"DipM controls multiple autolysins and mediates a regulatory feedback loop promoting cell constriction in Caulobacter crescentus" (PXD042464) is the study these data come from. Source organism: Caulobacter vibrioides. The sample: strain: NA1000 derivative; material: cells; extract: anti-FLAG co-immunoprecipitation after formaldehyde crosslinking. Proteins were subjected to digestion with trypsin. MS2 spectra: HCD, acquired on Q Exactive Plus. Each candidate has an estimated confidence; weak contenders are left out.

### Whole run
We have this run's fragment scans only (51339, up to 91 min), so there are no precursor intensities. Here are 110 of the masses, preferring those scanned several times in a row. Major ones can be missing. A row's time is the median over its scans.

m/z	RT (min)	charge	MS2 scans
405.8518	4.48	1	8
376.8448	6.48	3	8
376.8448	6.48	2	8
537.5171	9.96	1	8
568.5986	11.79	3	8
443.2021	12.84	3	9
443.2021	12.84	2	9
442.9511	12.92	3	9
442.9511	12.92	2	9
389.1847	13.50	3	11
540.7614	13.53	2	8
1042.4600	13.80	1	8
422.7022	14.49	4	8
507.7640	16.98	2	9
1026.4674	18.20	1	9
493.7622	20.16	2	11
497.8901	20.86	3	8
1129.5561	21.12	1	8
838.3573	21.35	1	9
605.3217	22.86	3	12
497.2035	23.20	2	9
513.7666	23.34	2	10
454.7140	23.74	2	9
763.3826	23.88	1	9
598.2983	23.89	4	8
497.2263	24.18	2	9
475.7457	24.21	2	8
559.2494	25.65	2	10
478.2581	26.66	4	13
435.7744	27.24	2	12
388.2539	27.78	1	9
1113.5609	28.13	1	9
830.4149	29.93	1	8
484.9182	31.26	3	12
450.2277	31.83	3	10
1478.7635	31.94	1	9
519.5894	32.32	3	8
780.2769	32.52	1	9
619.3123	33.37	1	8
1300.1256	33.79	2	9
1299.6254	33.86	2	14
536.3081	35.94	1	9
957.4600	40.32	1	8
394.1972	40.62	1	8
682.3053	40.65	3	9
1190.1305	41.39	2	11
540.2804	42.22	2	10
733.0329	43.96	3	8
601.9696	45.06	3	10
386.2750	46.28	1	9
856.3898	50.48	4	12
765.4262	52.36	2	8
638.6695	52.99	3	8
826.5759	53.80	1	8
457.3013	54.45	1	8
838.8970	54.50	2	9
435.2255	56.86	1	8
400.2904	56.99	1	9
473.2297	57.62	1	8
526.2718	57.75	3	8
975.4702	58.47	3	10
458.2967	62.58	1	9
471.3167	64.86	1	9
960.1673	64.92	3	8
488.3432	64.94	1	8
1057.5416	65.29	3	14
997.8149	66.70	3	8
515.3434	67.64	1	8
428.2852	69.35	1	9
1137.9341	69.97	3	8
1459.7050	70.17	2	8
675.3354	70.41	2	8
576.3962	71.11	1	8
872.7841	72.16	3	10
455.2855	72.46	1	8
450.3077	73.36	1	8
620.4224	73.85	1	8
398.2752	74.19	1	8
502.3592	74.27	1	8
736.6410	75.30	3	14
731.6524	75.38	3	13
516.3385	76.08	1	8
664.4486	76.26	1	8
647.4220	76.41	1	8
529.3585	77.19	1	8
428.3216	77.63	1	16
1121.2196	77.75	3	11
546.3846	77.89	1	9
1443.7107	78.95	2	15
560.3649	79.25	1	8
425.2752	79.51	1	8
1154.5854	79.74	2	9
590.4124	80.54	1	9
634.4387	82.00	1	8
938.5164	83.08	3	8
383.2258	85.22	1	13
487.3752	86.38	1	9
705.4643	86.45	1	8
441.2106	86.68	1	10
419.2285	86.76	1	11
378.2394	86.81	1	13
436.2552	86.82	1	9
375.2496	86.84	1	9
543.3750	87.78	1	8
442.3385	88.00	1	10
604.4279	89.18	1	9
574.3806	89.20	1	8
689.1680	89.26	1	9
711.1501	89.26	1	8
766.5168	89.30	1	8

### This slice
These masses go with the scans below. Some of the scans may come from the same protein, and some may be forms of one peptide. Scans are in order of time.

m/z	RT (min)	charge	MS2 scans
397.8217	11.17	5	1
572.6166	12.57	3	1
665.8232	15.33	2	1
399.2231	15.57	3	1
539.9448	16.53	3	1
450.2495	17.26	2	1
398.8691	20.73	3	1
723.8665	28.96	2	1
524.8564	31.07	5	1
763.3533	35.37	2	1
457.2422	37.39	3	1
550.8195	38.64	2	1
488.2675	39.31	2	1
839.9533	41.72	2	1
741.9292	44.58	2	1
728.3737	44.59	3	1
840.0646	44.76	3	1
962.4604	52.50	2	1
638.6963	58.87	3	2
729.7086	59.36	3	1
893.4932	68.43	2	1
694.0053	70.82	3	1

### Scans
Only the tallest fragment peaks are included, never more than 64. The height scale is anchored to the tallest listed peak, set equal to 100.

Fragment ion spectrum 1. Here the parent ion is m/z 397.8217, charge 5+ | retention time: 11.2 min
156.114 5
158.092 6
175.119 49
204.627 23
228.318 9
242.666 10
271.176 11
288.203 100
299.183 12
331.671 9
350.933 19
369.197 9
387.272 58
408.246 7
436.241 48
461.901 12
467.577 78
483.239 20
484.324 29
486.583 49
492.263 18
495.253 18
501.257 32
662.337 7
Annotation: y1 +R (175.119); y2 +L (288.203); y3 +V (387.272); y4 +P (484.324); y4^2 (242.666); b3 +AAR (299.183); b4 +H (436.241); b6 +PE (662.337); b6^2 (331.671); b12^3 (467.577); b13^3 +T (501.257); y1-NH3 (158.092); y2-NH3 (271.176); a4 (408.246)
Possible sequences:
* AARHPEKQNRPDTPVLR	99%
From: Lipoyl synthase (lipA, B8GW82)

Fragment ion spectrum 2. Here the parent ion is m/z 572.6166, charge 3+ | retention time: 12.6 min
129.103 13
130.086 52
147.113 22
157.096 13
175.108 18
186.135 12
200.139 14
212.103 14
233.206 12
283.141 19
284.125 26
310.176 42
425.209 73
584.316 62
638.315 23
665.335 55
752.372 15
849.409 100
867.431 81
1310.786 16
Annotation: y1 +K (147.113); y2 +Y (310.176); y5 +AQE (638.315); y7 +PN (849.409); y7^2 (425.209); b6 (584.316); b9 +PAD (867.431); y1-H2O (129.103); y1-NH3 (130.086); a2 (175.108); PN internal (212.103); PNA internal (283.141); PAD internal (284.125)
Possible sequences:
* TTGRPAPADPNAQEYK	90%
From: beta-glucosidase (CCNA_01162, A0A0H3C5R6)

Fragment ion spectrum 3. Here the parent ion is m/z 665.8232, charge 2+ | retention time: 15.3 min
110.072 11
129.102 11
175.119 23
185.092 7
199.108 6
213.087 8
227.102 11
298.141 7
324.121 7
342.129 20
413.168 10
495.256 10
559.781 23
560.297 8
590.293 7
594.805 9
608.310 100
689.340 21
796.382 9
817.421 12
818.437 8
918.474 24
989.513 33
Annotation: y1 +R (175.119); y4 +AWQ (560.297); y5 +E (689.340); y6 +K (817.421); y7 +T (918.474); y8 +A (989.513); y8^2 (495.256); y9^2 +E (559.781); y10^2 +P (608.310); b2 +DP (213.087); b3 +E (342.129); b4 +A (413.168); b3-H2O (324.121); a2 (185.092); PE-CO internal (199.108); PE internal (227.102); PEA internal (298.141)
Possible sequences:
* DPEATKEAWQR	99%
From: Uncharacterized protein (CCNA_00111, A0A0H3C3T1)

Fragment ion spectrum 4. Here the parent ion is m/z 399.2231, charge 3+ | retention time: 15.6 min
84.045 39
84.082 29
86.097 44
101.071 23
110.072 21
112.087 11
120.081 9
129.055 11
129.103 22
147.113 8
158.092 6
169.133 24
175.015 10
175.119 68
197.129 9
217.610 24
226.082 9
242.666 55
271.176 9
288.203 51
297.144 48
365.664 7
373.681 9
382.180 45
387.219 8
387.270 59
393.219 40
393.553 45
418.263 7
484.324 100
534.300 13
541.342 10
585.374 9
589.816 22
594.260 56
Relative to scan 1, this peptide measures about 789.42 Da lighter. Recurring here: that scan's y1, y2, y3, y4 and y4^2.
Annotation: y1 +R (175.119); y2 +L (288.203); y3 +V (387.270); y4 +P (484.324); y4^2 (242.666); y5 +T (585.374); y9^2 (534.300); y1-NH3 (158.092); y2-NH3 (271.176); b2-NH3 (226.082); b3-NH3 (382.180); b5-NH3 (594.260); b5-H2O^2 (297.144); a1 (101.071); parent-H2O^3 (393.219); PV-CO internal (169.133); PV internal (197.129); imm Q-NH3 (84.045); imm L/I (86.097); imm R-NH3 (112.087); parent-H2O^3 iso1 (393.553)
Possible sequences:
* QNRPDTPVLR	99%
From: Lipoyl synthase (lipA, B8GW82)

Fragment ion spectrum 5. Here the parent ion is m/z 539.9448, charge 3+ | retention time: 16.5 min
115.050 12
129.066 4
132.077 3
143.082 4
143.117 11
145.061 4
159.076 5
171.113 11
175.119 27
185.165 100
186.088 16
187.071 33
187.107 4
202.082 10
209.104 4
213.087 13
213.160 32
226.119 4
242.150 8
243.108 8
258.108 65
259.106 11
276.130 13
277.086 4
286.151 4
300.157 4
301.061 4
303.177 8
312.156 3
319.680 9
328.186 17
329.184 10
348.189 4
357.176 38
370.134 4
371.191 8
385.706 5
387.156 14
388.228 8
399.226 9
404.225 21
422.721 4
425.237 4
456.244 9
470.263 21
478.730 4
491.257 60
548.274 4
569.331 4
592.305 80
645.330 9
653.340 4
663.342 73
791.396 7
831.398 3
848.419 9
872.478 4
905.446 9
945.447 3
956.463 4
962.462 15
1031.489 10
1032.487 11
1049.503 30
Annotation: y1 +R (175.119); y2 +Q (303.177); y3 +T (404.225); y4 +S (491.257); y5 +T (592.305); y6 +A (663.342); y7 +Q (791.396); y8 +G (848.419); y9 +G (905.446); y10 +G (962.462); y11 +S (1049.503); b2 +VI (213.160); b3 +D (328.186); b4 +A (399.226); b5 +A (470.263); b6 +V (569.331); y2-NH3 (286.151); y6-H2O (645.330); y8-NH3 (831.398); y10-NH3 (945.447); y11-H2O (1031.489); a2 (185.165); GG internal (115.050); AA internal (143.082); AV-CO internal (143.117); SG internal (145.061); DA-CO internal (159.076); AV internal (171.113); GQ internal (186.088); DA internal (187.071); VS internal (187.107); SGG internal (202.082); AAV internal (242.150); GGQ internal (243.108); DAA internal (258.108); IDA internal (300.157); AAVS internal (329.184); DAAV internal (357.176); IDAA internal (371.191); y11-H2O iso1 (1032.487)
Possible sequences:
* VIDAAVSGGGQATSTQR	99%
From: 17 kDa surface antigen (CCNA_00359, A0A0H3C5P3)

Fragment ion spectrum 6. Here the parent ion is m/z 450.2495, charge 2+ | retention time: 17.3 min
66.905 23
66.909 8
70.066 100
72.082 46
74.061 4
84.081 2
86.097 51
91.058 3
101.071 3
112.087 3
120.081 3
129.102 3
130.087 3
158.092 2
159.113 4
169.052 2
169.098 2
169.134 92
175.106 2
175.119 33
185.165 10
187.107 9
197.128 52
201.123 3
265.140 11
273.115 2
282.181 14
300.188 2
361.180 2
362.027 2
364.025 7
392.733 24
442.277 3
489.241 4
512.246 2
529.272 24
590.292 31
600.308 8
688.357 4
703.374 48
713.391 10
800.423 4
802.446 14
Annotation: y1 +R (175.119); y5 (529.272); y5^2 (265.140); y6 +A (600.308); y7 +L (713.391); y8 +S (800.423); b2 +VS (187.107); b3 +L (300.188); y1-NH3 (158.092); y5-NH3 (512.246); b2-H2O (169.098); b3-H2O (282.181); a2 (159.113); SL internal (201.123); imm P (70.066); imm V (72.082); imm L/I (86.097); imm R-NH3 (112.087)
Possible sequences:
* VSLAPGAER	99%
From: beta-glucosidase (CCNA_01162, A0A0H3C5R6)

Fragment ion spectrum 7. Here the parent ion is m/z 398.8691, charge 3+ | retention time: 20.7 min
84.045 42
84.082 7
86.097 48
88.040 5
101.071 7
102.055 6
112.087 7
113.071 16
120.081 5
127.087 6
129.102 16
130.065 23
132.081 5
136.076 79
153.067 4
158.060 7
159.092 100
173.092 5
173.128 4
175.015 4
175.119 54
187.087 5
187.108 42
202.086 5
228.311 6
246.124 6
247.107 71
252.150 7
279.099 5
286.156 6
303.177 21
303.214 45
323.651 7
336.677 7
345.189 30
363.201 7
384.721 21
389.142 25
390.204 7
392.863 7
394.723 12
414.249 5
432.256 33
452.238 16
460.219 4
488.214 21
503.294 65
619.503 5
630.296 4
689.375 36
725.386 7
Annotation: y1 +R (175.119); y2 +K (303.214); y3 +E (432.256); y4 +A (503.294); y4^2 (252.150); y5 +W (689.375); y5^2 (345.189); y6^2 +V (394.723); y7^2 +D (452.238); y3-H2O (414.249); y5-NH3^2 (336.677); b3-H2O (389.142); b4-H2O (488.214); a1 (101.071); parent-H2O^3 (392.863); YD internal (279.099); VW internal (286.156); imm E-H2O (84.045); imm K-NH3 (84.082); imm D (88.040); imm E (102.055); imm R-NH3 (112.087); imm Y (136.076); imm W (159.092)
Possible sequences:
* QYDVWAEKR	99%
From: Uncharacterized protein (CCNA_00111, A0A0H3C3T1)

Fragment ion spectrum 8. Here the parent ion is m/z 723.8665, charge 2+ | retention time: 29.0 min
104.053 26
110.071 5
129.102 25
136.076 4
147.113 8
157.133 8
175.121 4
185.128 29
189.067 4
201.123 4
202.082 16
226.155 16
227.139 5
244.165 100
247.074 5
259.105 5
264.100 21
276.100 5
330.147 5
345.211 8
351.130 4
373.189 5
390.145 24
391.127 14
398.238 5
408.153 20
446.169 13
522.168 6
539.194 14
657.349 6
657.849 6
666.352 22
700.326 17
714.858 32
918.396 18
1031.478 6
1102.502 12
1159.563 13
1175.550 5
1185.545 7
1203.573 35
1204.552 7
Annotation: y1 +K (147.113); y2 +P (244.165); y3 +T (345.211); y12^2 (666.352); b6 (700.326); b8 +SM (918.396); b9 +L (1031.478); b11 +AT (1203.573); y1-H2O (129.102); y2-H2O (226.155); y2-NH3 (227.139); y4-H2O (398.238); y12-H2O^2 (657.349); b11-H2O (1185.545); a2 (201.123); parent-H2O^2 (714.858); LA-CO internal (157.133); LA internal (185.128); imm M (104.053); y12-H2O^2 iso1 (657.849)
Possible sequences:
* DLRAEDSMLATPK	99%
From: beta-glucosidase (CCNA_01162, A0A0H3C5R6)

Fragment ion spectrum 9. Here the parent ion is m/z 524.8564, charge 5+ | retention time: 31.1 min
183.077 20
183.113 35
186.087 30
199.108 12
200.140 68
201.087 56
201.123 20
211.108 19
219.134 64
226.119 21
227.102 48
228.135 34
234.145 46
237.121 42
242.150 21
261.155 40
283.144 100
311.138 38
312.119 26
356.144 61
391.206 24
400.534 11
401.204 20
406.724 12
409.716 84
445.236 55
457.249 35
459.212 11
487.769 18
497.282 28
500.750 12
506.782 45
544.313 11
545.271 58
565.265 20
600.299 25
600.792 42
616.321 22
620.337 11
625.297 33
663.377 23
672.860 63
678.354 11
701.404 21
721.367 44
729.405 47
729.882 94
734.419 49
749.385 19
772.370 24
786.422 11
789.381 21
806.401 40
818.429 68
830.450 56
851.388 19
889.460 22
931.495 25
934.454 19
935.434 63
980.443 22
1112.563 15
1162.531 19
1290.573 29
Annotation: y2 +NK (261.155); y4 +HV (497.282); y6 +SH (721.367); y7 +P (818.429); y7^2 (409.716); y8 +A (889.460); y8^2 (445.236); y10^2 +AE (545.271); b2 +FY (311.138); b6 (772.370); b7 +Y (935.434); b10 +PEE (1290.573); y7-NH3^2 (401.204); y9-H2O^2 (500.750); y11-H2O^2 (600.299); y11-NH3^2 (600.792); b7-H2O^2 (459.212); a2 (283.144); PEE internal (356.144)
Possible sequences:
* FYFKGEYPEEIQAEAPSHHVNK	90%
From: Uncharacterized protein (CCNA_00111, A0A0H3C3T1)

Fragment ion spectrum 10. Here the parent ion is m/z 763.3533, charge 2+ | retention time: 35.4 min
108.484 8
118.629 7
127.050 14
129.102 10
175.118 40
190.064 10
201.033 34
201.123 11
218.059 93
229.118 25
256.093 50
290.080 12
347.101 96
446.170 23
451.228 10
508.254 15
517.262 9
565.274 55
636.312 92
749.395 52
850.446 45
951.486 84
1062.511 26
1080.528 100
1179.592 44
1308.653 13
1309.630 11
Annotation: y1 +R (175.118); y3 +FE (451.228); y4 +G (508.254); y5 +G (565.274); y6 +A (636.312); y7 +I (749.395); y8 +T (850.446); y9 +T (951.486); y10 +E (1080.528); y11 +V (1179.592); y12 +E (1308.653); b2 +GC[Carbamidomethyl] (218.059); b3 +E (347.101); b4 +V (446.170); y10-H2O (1062.511); a2 (190.064); EV-CO internal (201.123); EV internal (229.118); C[Carbamidomethyl]E internal (290.080)
Possible sequences:
* GC[Carbamidomethyl]EVETTIAGGFER	99%
From: beta-glucosidase (CCNA_01162, A0A0H3C5R6)

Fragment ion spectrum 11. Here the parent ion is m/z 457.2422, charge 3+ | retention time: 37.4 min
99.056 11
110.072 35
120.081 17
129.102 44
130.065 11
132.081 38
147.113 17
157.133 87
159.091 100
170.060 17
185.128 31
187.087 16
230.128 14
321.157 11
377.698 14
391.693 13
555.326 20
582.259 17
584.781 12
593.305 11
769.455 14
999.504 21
Annotation: y1 +K (147.113); y5 (555.326); y7 +TL (769.455); y9 +DD (999.504); y10^2 +W (593.305); b2 +LA (185.128); y1-H2O (129.102); y10-NH3^2 (584.781); a2 (157.133); imm H (110.072); imm W (159.091)
Possible sequences:
* LAWDDTLHVTAK	90%
From: beta-glucosidase (CCNA_01162, A0A0H3C5R6)

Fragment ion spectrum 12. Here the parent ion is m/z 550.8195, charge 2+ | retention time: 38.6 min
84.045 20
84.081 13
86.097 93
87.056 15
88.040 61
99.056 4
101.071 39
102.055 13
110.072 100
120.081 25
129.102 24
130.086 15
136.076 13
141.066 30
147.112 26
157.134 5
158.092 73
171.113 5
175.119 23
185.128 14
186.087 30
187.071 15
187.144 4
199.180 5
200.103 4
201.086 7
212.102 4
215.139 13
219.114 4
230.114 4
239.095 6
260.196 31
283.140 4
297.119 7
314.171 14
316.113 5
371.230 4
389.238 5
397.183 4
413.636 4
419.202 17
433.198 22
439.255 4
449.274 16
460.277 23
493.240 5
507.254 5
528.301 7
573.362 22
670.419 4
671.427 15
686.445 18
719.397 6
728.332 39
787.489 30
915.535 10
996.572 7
Annotation: y1 +K (147.112); y2 +I (260.196); y3 +E (389.238); y4 +A (460.277); y5 +I (573.362); y6 +L (686.445); y7 +T (787.489); y8 +Q (915.535); b2 +NA (186.087); y1-H2O (129.102); y1-NH3 (130.086); y3-H2O (371.230); y8-H2O^2 (449.274); b3-NH3 (297.119); b4-H2O (397.183); a1 (87.056); a2 (158.092); IA-CO internal (157.134); IA internal (185.128); TL-CO internal (187.144); AQ internal (200.103); AE internal (201.086); QT-H2O internal (212.102); TL internal (215.139); QT internal (230.114); IAE internal (314.171); imm E-H2O (84.045); imm K-NH3 (84.081); imm L/I (86.097); imm Q (101.071); imm E (102.055)
Possible sequences:
* NAQTLIAEIK	99%
From: beta-glucosidase (CCNA_01162, A0A0H3C5R6)

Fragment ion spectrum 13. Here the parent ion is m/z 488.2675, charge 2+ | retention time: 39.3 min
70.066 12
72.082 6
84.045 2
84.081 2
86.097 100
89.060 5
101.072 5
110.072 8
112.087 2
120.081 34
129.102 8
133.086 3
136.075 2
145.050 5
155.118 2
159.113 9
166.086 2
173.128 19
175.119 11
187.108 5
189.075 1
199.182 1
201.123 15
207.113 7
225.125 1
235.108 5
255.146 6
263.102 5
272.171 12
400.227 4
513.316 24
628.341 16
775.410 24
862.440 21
Annotation: y1 +R (175.119); y2 +P (272.171); y3 +Q (400.227); y4 +L (513.316); y5 +D (628.341); y6 +F (775.410); y7 +S (862.440); b2 +LS (201.123); y2-NH3 (255.146); a2 (173.128); SF-CO internal (207.113); SF internal (235.108); FD internal (263.102); imm P (70.066); imm Q-NH3 (84.045); imm L/I (86.097); imm Q (101.072); imm R-NH3 (112.087); imm F (120.081)
Possible sequences:
* LSFDLQPR	99%
From: Thiol:disulfide interchange protein tlpA (CCNA_02293, A0A0H3CAB2)

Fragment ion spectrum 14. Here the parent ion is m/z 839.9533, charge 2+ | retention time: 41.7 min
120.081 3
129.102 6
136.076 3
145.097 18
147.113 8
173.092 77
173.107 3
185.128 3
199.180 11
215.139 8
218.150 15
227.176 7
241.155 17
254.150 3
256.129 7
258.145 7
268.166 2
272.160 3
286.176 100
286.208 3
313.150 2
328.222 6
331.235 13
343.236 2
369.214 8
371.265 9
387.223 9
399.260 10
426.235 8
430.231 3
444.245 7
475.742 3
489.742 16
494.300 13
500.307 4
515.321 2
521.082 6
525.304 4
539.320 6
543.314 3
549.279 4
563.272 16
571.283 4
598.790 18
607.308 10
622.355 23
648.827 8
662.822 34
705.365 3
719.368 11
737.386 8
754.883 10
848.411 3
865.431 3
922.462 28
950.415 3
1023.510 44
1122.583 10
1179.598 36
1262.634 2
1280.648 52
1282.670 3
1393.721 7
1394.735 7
Annotation: y1 +K (147.113); y2 +A (218.150); y3 +L (331.235); y4 +Y (494.300); y6 +GA (622.355); y7 +D (737.386); y9 +GQ (922.462); y10 +T (1023.510); y11 +V (1122.583); y12 +G (1179.598); y13 +T (1280.648); y14 +I (1393.721); b2 +TA (173.092); b3 +L (286.176); b4 +I (399.260); b5 +T (500.307); y1-H2O (129.102); y7-H2O (719.368); y8-NH3 (848.411); y13-H2O (1262.634); b3-H2O (268.166); b6-H2O (539.320); a2 (145.097); a4 (371.265); AL internal (185.128); LI-CO internal (199.180); IT internal (215.139); LI internal (227.176); ITG-H2O internal (254.150); TGV internal (258.145); ITG internal (272.160); LIT internal (328.222); imm Y (136.076); y14 iso1 (1394.735)
Possible sequences:
* TALITGVTGQDGAYLAK	99%
From: GDP-mannose 4,6-dehydratase (gmd, H7C7I0)

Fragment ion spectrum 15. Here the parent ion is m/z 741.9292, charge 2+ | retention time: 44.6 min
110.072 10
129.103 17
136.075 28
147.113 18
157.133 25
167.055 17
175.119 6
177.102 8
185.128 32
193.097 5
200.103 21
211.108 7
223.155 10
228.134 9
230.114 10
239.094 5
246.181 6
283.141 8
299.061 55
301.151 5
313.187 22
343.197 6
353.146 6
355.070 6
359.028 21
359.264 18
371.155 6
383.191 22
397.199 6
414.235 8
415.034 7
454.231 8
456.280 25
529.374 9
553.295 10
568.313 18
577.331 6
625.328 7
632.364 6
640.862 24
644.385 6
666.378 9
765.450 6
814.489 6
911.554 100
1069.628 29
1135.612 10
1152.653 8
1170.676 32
Annotation: y1 +K (147.113); y2 +V (246.181); y3 +L (359.264); y5 +AV (529.374); y9 (911.554); y9^2 (456.280); y11 +GT (1069.628); y12 +T (1170.676); b2 +LA (185.128); b3 +Q (313.187); b4 +T (414.235); y1-H2O (129.103); y12-H2O (1152.653); y12-NH3^2 (577.331); y13-H2O^2 (640.862); b5-NH3 (454.231); a2 (157.133); AQ internal (200.103); QT internal (230.114); AQT-H2O internal (283.141); AQT internal (301.151); PGLD internal (383.191); PGLDAV internal (553.295)
Possible sequences:
* LAQTGTPGLDAVLVK	99%
From: HEAT repeat domain-containing protein (CCNA_02636, A0A0H3CB19)

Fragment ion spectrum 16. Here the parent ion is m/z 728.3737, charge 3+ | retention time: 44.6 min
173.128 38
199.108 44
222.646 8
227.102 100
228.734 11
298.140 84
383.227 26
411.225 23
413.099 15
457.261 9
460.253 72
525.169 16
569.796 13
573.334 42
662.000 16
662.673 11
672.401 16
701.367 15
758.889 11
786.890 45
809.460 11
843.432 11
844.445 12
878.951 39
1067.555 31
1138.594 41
Annotation: y4 (460.253); y5 +L (573.334); y6 +V (672.401); y7 +H (809.460); y10 +GSN (1067.555); y11 +A (1138.594); y11^2 (569.796); y15^2 (786.890); y16^2 +I (843.432); y17^2 +A (878.951); a2 (173.128); TP internal (199.108); PE internal (227.102); PEA internal (298.140); PEAI internal (411.225)
Possible sequences:
* VTPEAIGDYVAGSNHVLPTSR	90%
From: Histidinol dehydrogenase (hisD, Q9A5V1)

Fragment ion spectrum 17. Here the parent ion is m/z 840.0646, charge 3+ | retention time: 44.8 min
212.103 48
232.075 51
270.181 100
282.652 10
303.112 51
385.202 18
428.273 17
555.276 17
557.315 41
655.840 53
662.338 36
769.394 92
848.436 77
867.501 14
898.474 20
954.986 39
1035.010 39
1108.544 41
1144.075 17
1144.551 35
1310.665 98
Annotation: y3 +PRR (428.273); y4 +E (557.315); y6 +PD (769.394); y6^2 (385.202); y11^2 (662.338); y15^2 (848.436); y17^2 +NV (954.986); y18^2 +C[Carbamidomethyl] (1035.010); y19^2 +F (1108.544); b2 +AC[Carbamidomethyl] (232.075); b3 +A (303.112); PTQLD internal (555.276)
Possible sequences:
* AC[Carbamidomethyl]AFC[Carbamidomethyl]NVTTGLPTQLDPDEPRR	90%
From: Lipoyl synthase (lipA, B8GW82)

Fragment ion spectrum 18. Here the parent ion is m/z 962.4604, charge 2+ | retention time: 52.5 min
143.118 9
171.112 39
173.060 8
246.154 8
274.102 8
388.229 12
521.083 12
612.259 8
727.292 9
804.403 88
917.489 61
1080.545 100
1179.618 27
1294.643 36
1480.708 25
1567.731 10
Annotation: y2 +AR (246.154); y4 +AA (388.229); y8 (804.403); y9 +L (917.489); y10 +Y (1080.545); y11 +V (1179.618); y12 +D (1294.643); y14 +GE (1480.708); y15 +S (1567.731); b2 +VA (171.112); b7-H2O (612.259); b8-H2O (727.292); a2 (143.118); EGS internal (274.102)
Possible sequences:
* VAEGSGEDVYLGEVMAAAR	99%
From: beta-glucosidase (CCNA_01162, A0A0H3C5R6)

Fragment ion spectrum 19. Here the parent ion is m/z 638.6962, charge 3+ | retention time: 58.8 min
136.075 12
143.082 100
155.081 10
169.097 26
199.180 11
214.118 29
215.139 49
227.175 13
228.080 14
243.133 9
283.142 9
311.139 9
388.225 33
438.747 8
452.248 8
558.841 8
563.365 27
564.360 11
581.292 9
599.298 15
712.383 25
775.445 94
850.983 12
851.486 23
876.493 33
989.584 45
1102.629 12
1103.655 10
Annotation: y4 (563.365); y6 +PD (775.445); y6^2 (388.225); y7 +T (876.493); y7^2 (438.747); y8 +L (989.584); y15^2 (850.983); b2 +AA (143.082); b3 +A (214.118); PG internal (155.081); AP internal (169.097); IL-CO internal (199.180); TI internal (215.139); IL internal (227.175); IE internal (243.133); y15^2 iso1 (851.486)
Possible sequences:
* AAAPGTTIEILTPDFLRK	90%
From: Lipoyl synthase (lipA, B8GW82)

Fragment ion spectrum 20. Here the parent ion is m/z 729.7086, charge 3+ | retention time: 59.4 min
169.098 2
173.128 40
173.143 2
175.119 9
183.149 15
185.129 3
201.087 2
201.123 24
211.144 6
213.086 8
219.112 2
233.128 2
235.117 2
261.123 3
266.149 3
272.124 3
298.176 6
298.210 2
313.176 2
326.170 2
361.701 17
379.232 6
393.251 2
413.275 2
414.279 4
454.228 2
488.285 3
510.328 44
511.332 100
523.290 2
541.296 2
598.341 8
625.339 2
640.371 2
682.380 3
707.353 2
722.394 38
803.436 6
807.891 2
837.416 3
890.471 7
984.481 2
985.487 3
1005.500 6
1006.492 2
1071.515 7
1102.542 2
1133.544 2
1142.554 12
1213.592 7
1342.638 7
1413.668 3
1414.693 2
Annotation: y1 +R (175.119); y4 +LAE (488.285); y5 +H (625.339); y5^2 (313.176); y6 +P (722.394); y6^2 (361.701); y7 +D (837.416); y8 +F (984.481); y9 +S (1071.515); y10 +A (1142.554); y11 +A (1213.592); y12 +E (1342.638); y13 +A (1413.668); y13^2 (707.353); b2 +TV (201.123); y18-NH3^2 (985.487); a2 (173.128); PI-CO internal (183.149); LA internal (185.129); AE internal (201.087); PI internal (211.144); DP internal (213.086); YP-CO internal (233.128); PH internal (235.117); YP internal (261.123); AEA internal (272.124); PIS internal (298.176)
Possible sequences:
* TVYPISLAEAASFDPHLAER	99%
From: beta-glucosidase (CCNA_01162, A0A0H3C5R6)

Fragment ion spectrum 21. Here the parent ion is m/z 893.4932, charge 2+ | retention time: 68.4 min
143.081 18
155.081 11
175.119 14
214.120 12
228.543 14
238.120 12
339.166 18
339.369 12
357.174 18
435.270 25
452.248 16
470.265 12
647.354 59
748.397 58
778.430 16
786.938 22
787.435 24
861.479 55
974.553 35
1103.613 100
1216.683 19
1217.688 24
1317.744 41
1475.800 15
Relative to scan 19, this peptide measures about 128.09 Da lighter. Recurring here: scan 19's b2 and b3. Moved by the same mass, divided by the ion's charge: that scan's y4 to 435.270 (y3 here), y6 to 647.354 (y5 here), y7 to 748.397 (y6 here), y8 to 861.479 (y7 here), y15^2 to 786.938 (y14^2 here).
Annotation: y1 +R (175.119); y3 +FL (435.270); y5 +PD (647.354); y6 +T (748.397); y7 +L (861.479); y8 +I (974.553); y9 +E (1103.613); y10 +I (1216.683); y11 +T (1317.744); y13 +GT (1475.800); y14^2 +P (786.938); b2 +AA (143.081); b3 +A (214.120); y14-NH3^2 (778.430); PG internal (155.081); PGTT internal (357.174); y14^2 iso1 (787.435); y10 iso1 (1217.688)
Possible sequences:
* AAAPGTTIEILTPDFLR	99%
From: Lipoyl synthase (lipA, B8GW82)

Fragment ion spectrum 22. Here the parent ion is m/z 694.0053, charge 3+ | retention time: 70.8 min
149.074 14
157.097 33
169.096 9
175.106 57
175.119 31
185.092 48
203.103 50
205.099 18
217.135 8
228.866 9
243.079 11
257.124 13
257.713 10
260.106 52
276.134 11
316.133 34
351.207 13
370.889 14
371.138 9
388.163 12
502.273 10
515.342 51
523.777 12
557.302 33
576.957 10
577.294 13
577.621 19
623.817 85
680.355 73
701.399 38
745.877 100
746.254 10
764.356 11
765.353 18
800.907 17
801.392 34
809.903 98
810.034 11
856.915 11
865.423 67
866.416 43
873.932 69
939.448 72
Annotation: y1 +R (175.119); y4 +IAR (515.342); y6 +AD (701.399); y6^2 (351.207); y9^2 +MVD (523.777); y11^2 +AE (623.817); y12^2 +I (680.355); y13^2 +M (745.877); y14^2 +Q (809.903); y15^2 +Q (873.932); y16^2 +M (939.448); b2 +TT (203.103); y14-H2O^2 (800.907); y14-NH3^2 (801.392); y15-NH3^2 (865.423); b2-H2O (185.092); b3-H2O (316.133); a2 (175.106); QQ internal (257.124); MQ internal (260.106); MQQ internal (388.163)
Possible sequences:
* TTMQQMIAEMVDADIARR	99%
From: GDP-mannose 4,6-dehydratase (gmd, H7C7I0)

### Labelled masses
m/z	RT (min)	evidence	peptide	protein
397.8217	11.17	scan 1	AARHPEKQNRPDTPVLR	lipA
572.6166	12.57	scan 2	TTGRPAPADPNAQEYK	beta-glucosidase (A0A0H3C5R6)
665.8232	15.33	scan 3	DPEATKEAWQR	Uncharacterized protein (A0A0H3C3T1)
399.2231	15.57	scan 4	QNRPDTPVLR	lipA
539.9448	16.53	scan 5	VIDAAVSGGGQATSTQR	17 kDa surface antigen (A0A0H3C5P3)
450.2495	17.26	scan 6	VSLAPGAER	beta-glucosidase (A0A0H3C5R6)
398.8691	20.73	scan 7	QYDVWAEKR	Uncharacterized protein (A0A0H3C3T1)
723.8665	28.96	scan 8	DLRAEDSMLATPK	beta-glucosidase (A0A0H3C5R6)
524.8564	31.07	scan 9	FYFKGEYPEEIQAEAPSHHVNK	Uncharacterized protein (A0A0H3C3T1)
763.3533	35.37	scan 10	GC[Carbamidomethyl]EVETTIAGGFER	beta-glucosidase (A0A0H3C5R6)
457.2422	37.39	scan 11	LAWDDTLHVTAK	beta-glucosidase (A0A0H3C5R6)
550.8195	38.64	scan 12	NAQTLIAEIK	beta-glucosidase (A0A0H3C5R6)
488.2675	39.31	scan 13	LSFDLQPR	Thiol:disulfide interchange protein tlpA (A0A0H3CAB2)
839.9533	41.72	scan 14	TALITGVTGQDGAYLAK	gmd
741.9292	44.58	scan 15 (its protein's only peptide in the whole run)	LAQTGTPGLDAVLVK	HEAT repeat domain-containing protein (A0A0H3CB19) (rests on one peptide)
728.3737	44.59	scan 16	VTPEAIGDYVAGSNHVLPTSR	hisD
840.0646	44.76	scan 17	AC[Carbamidomethyl]AFC[Carbamidomethyl]NVTTGLPTQLDPDEPRR	lipA
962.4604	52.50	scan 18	VAEGSGEDVYLGEVMAAAR	beta-glucosidase (A0A0H3C5R6)
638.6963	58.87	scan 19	AAAPGTTIEILTPDFLRK	lipA
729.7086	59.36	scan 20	TVYPISLAEAASFDPHLAER	beta-glucosidase (A0A0H3C5R6)
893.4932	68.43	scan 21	AAAPGTTIEILTPDFLR	lipA
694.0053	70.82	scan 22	TTMQQMIAEMVDADIARR	gmd

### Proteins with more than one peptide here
- Scans 1, 4, 17, 19 and 21: 5 peptides of Lipoyl synthase (lipA, B8GW82). These scans cover residues 17-33, 93-114 and 154-171 of its 325 residues.
- Scans 2, 6, 8, 10, 11, 12, 18 and 20: 8 peptides of beta-glucosidase (CCNA_01162, A0A0H3C5R6). These scans cover residues 81-90, 135-154, 187-205, 213-225, 477-490, 610-625, 660-671 and 708-716 of its 767 residues.
- Scans 3, 7 and 9: 3 peptides of Uncharacterized protein (CCNA_00111, A0A0H3C3T1). These scans cover residues 187-195 and 206-238 of its 248 residues.
- Scans 14 and 22: 2 peptides of GDP-mannose 4,6-dehydratase (gmd, H7C7I0). These scans cover residues 4-20 and 305-322 of its 325 residues.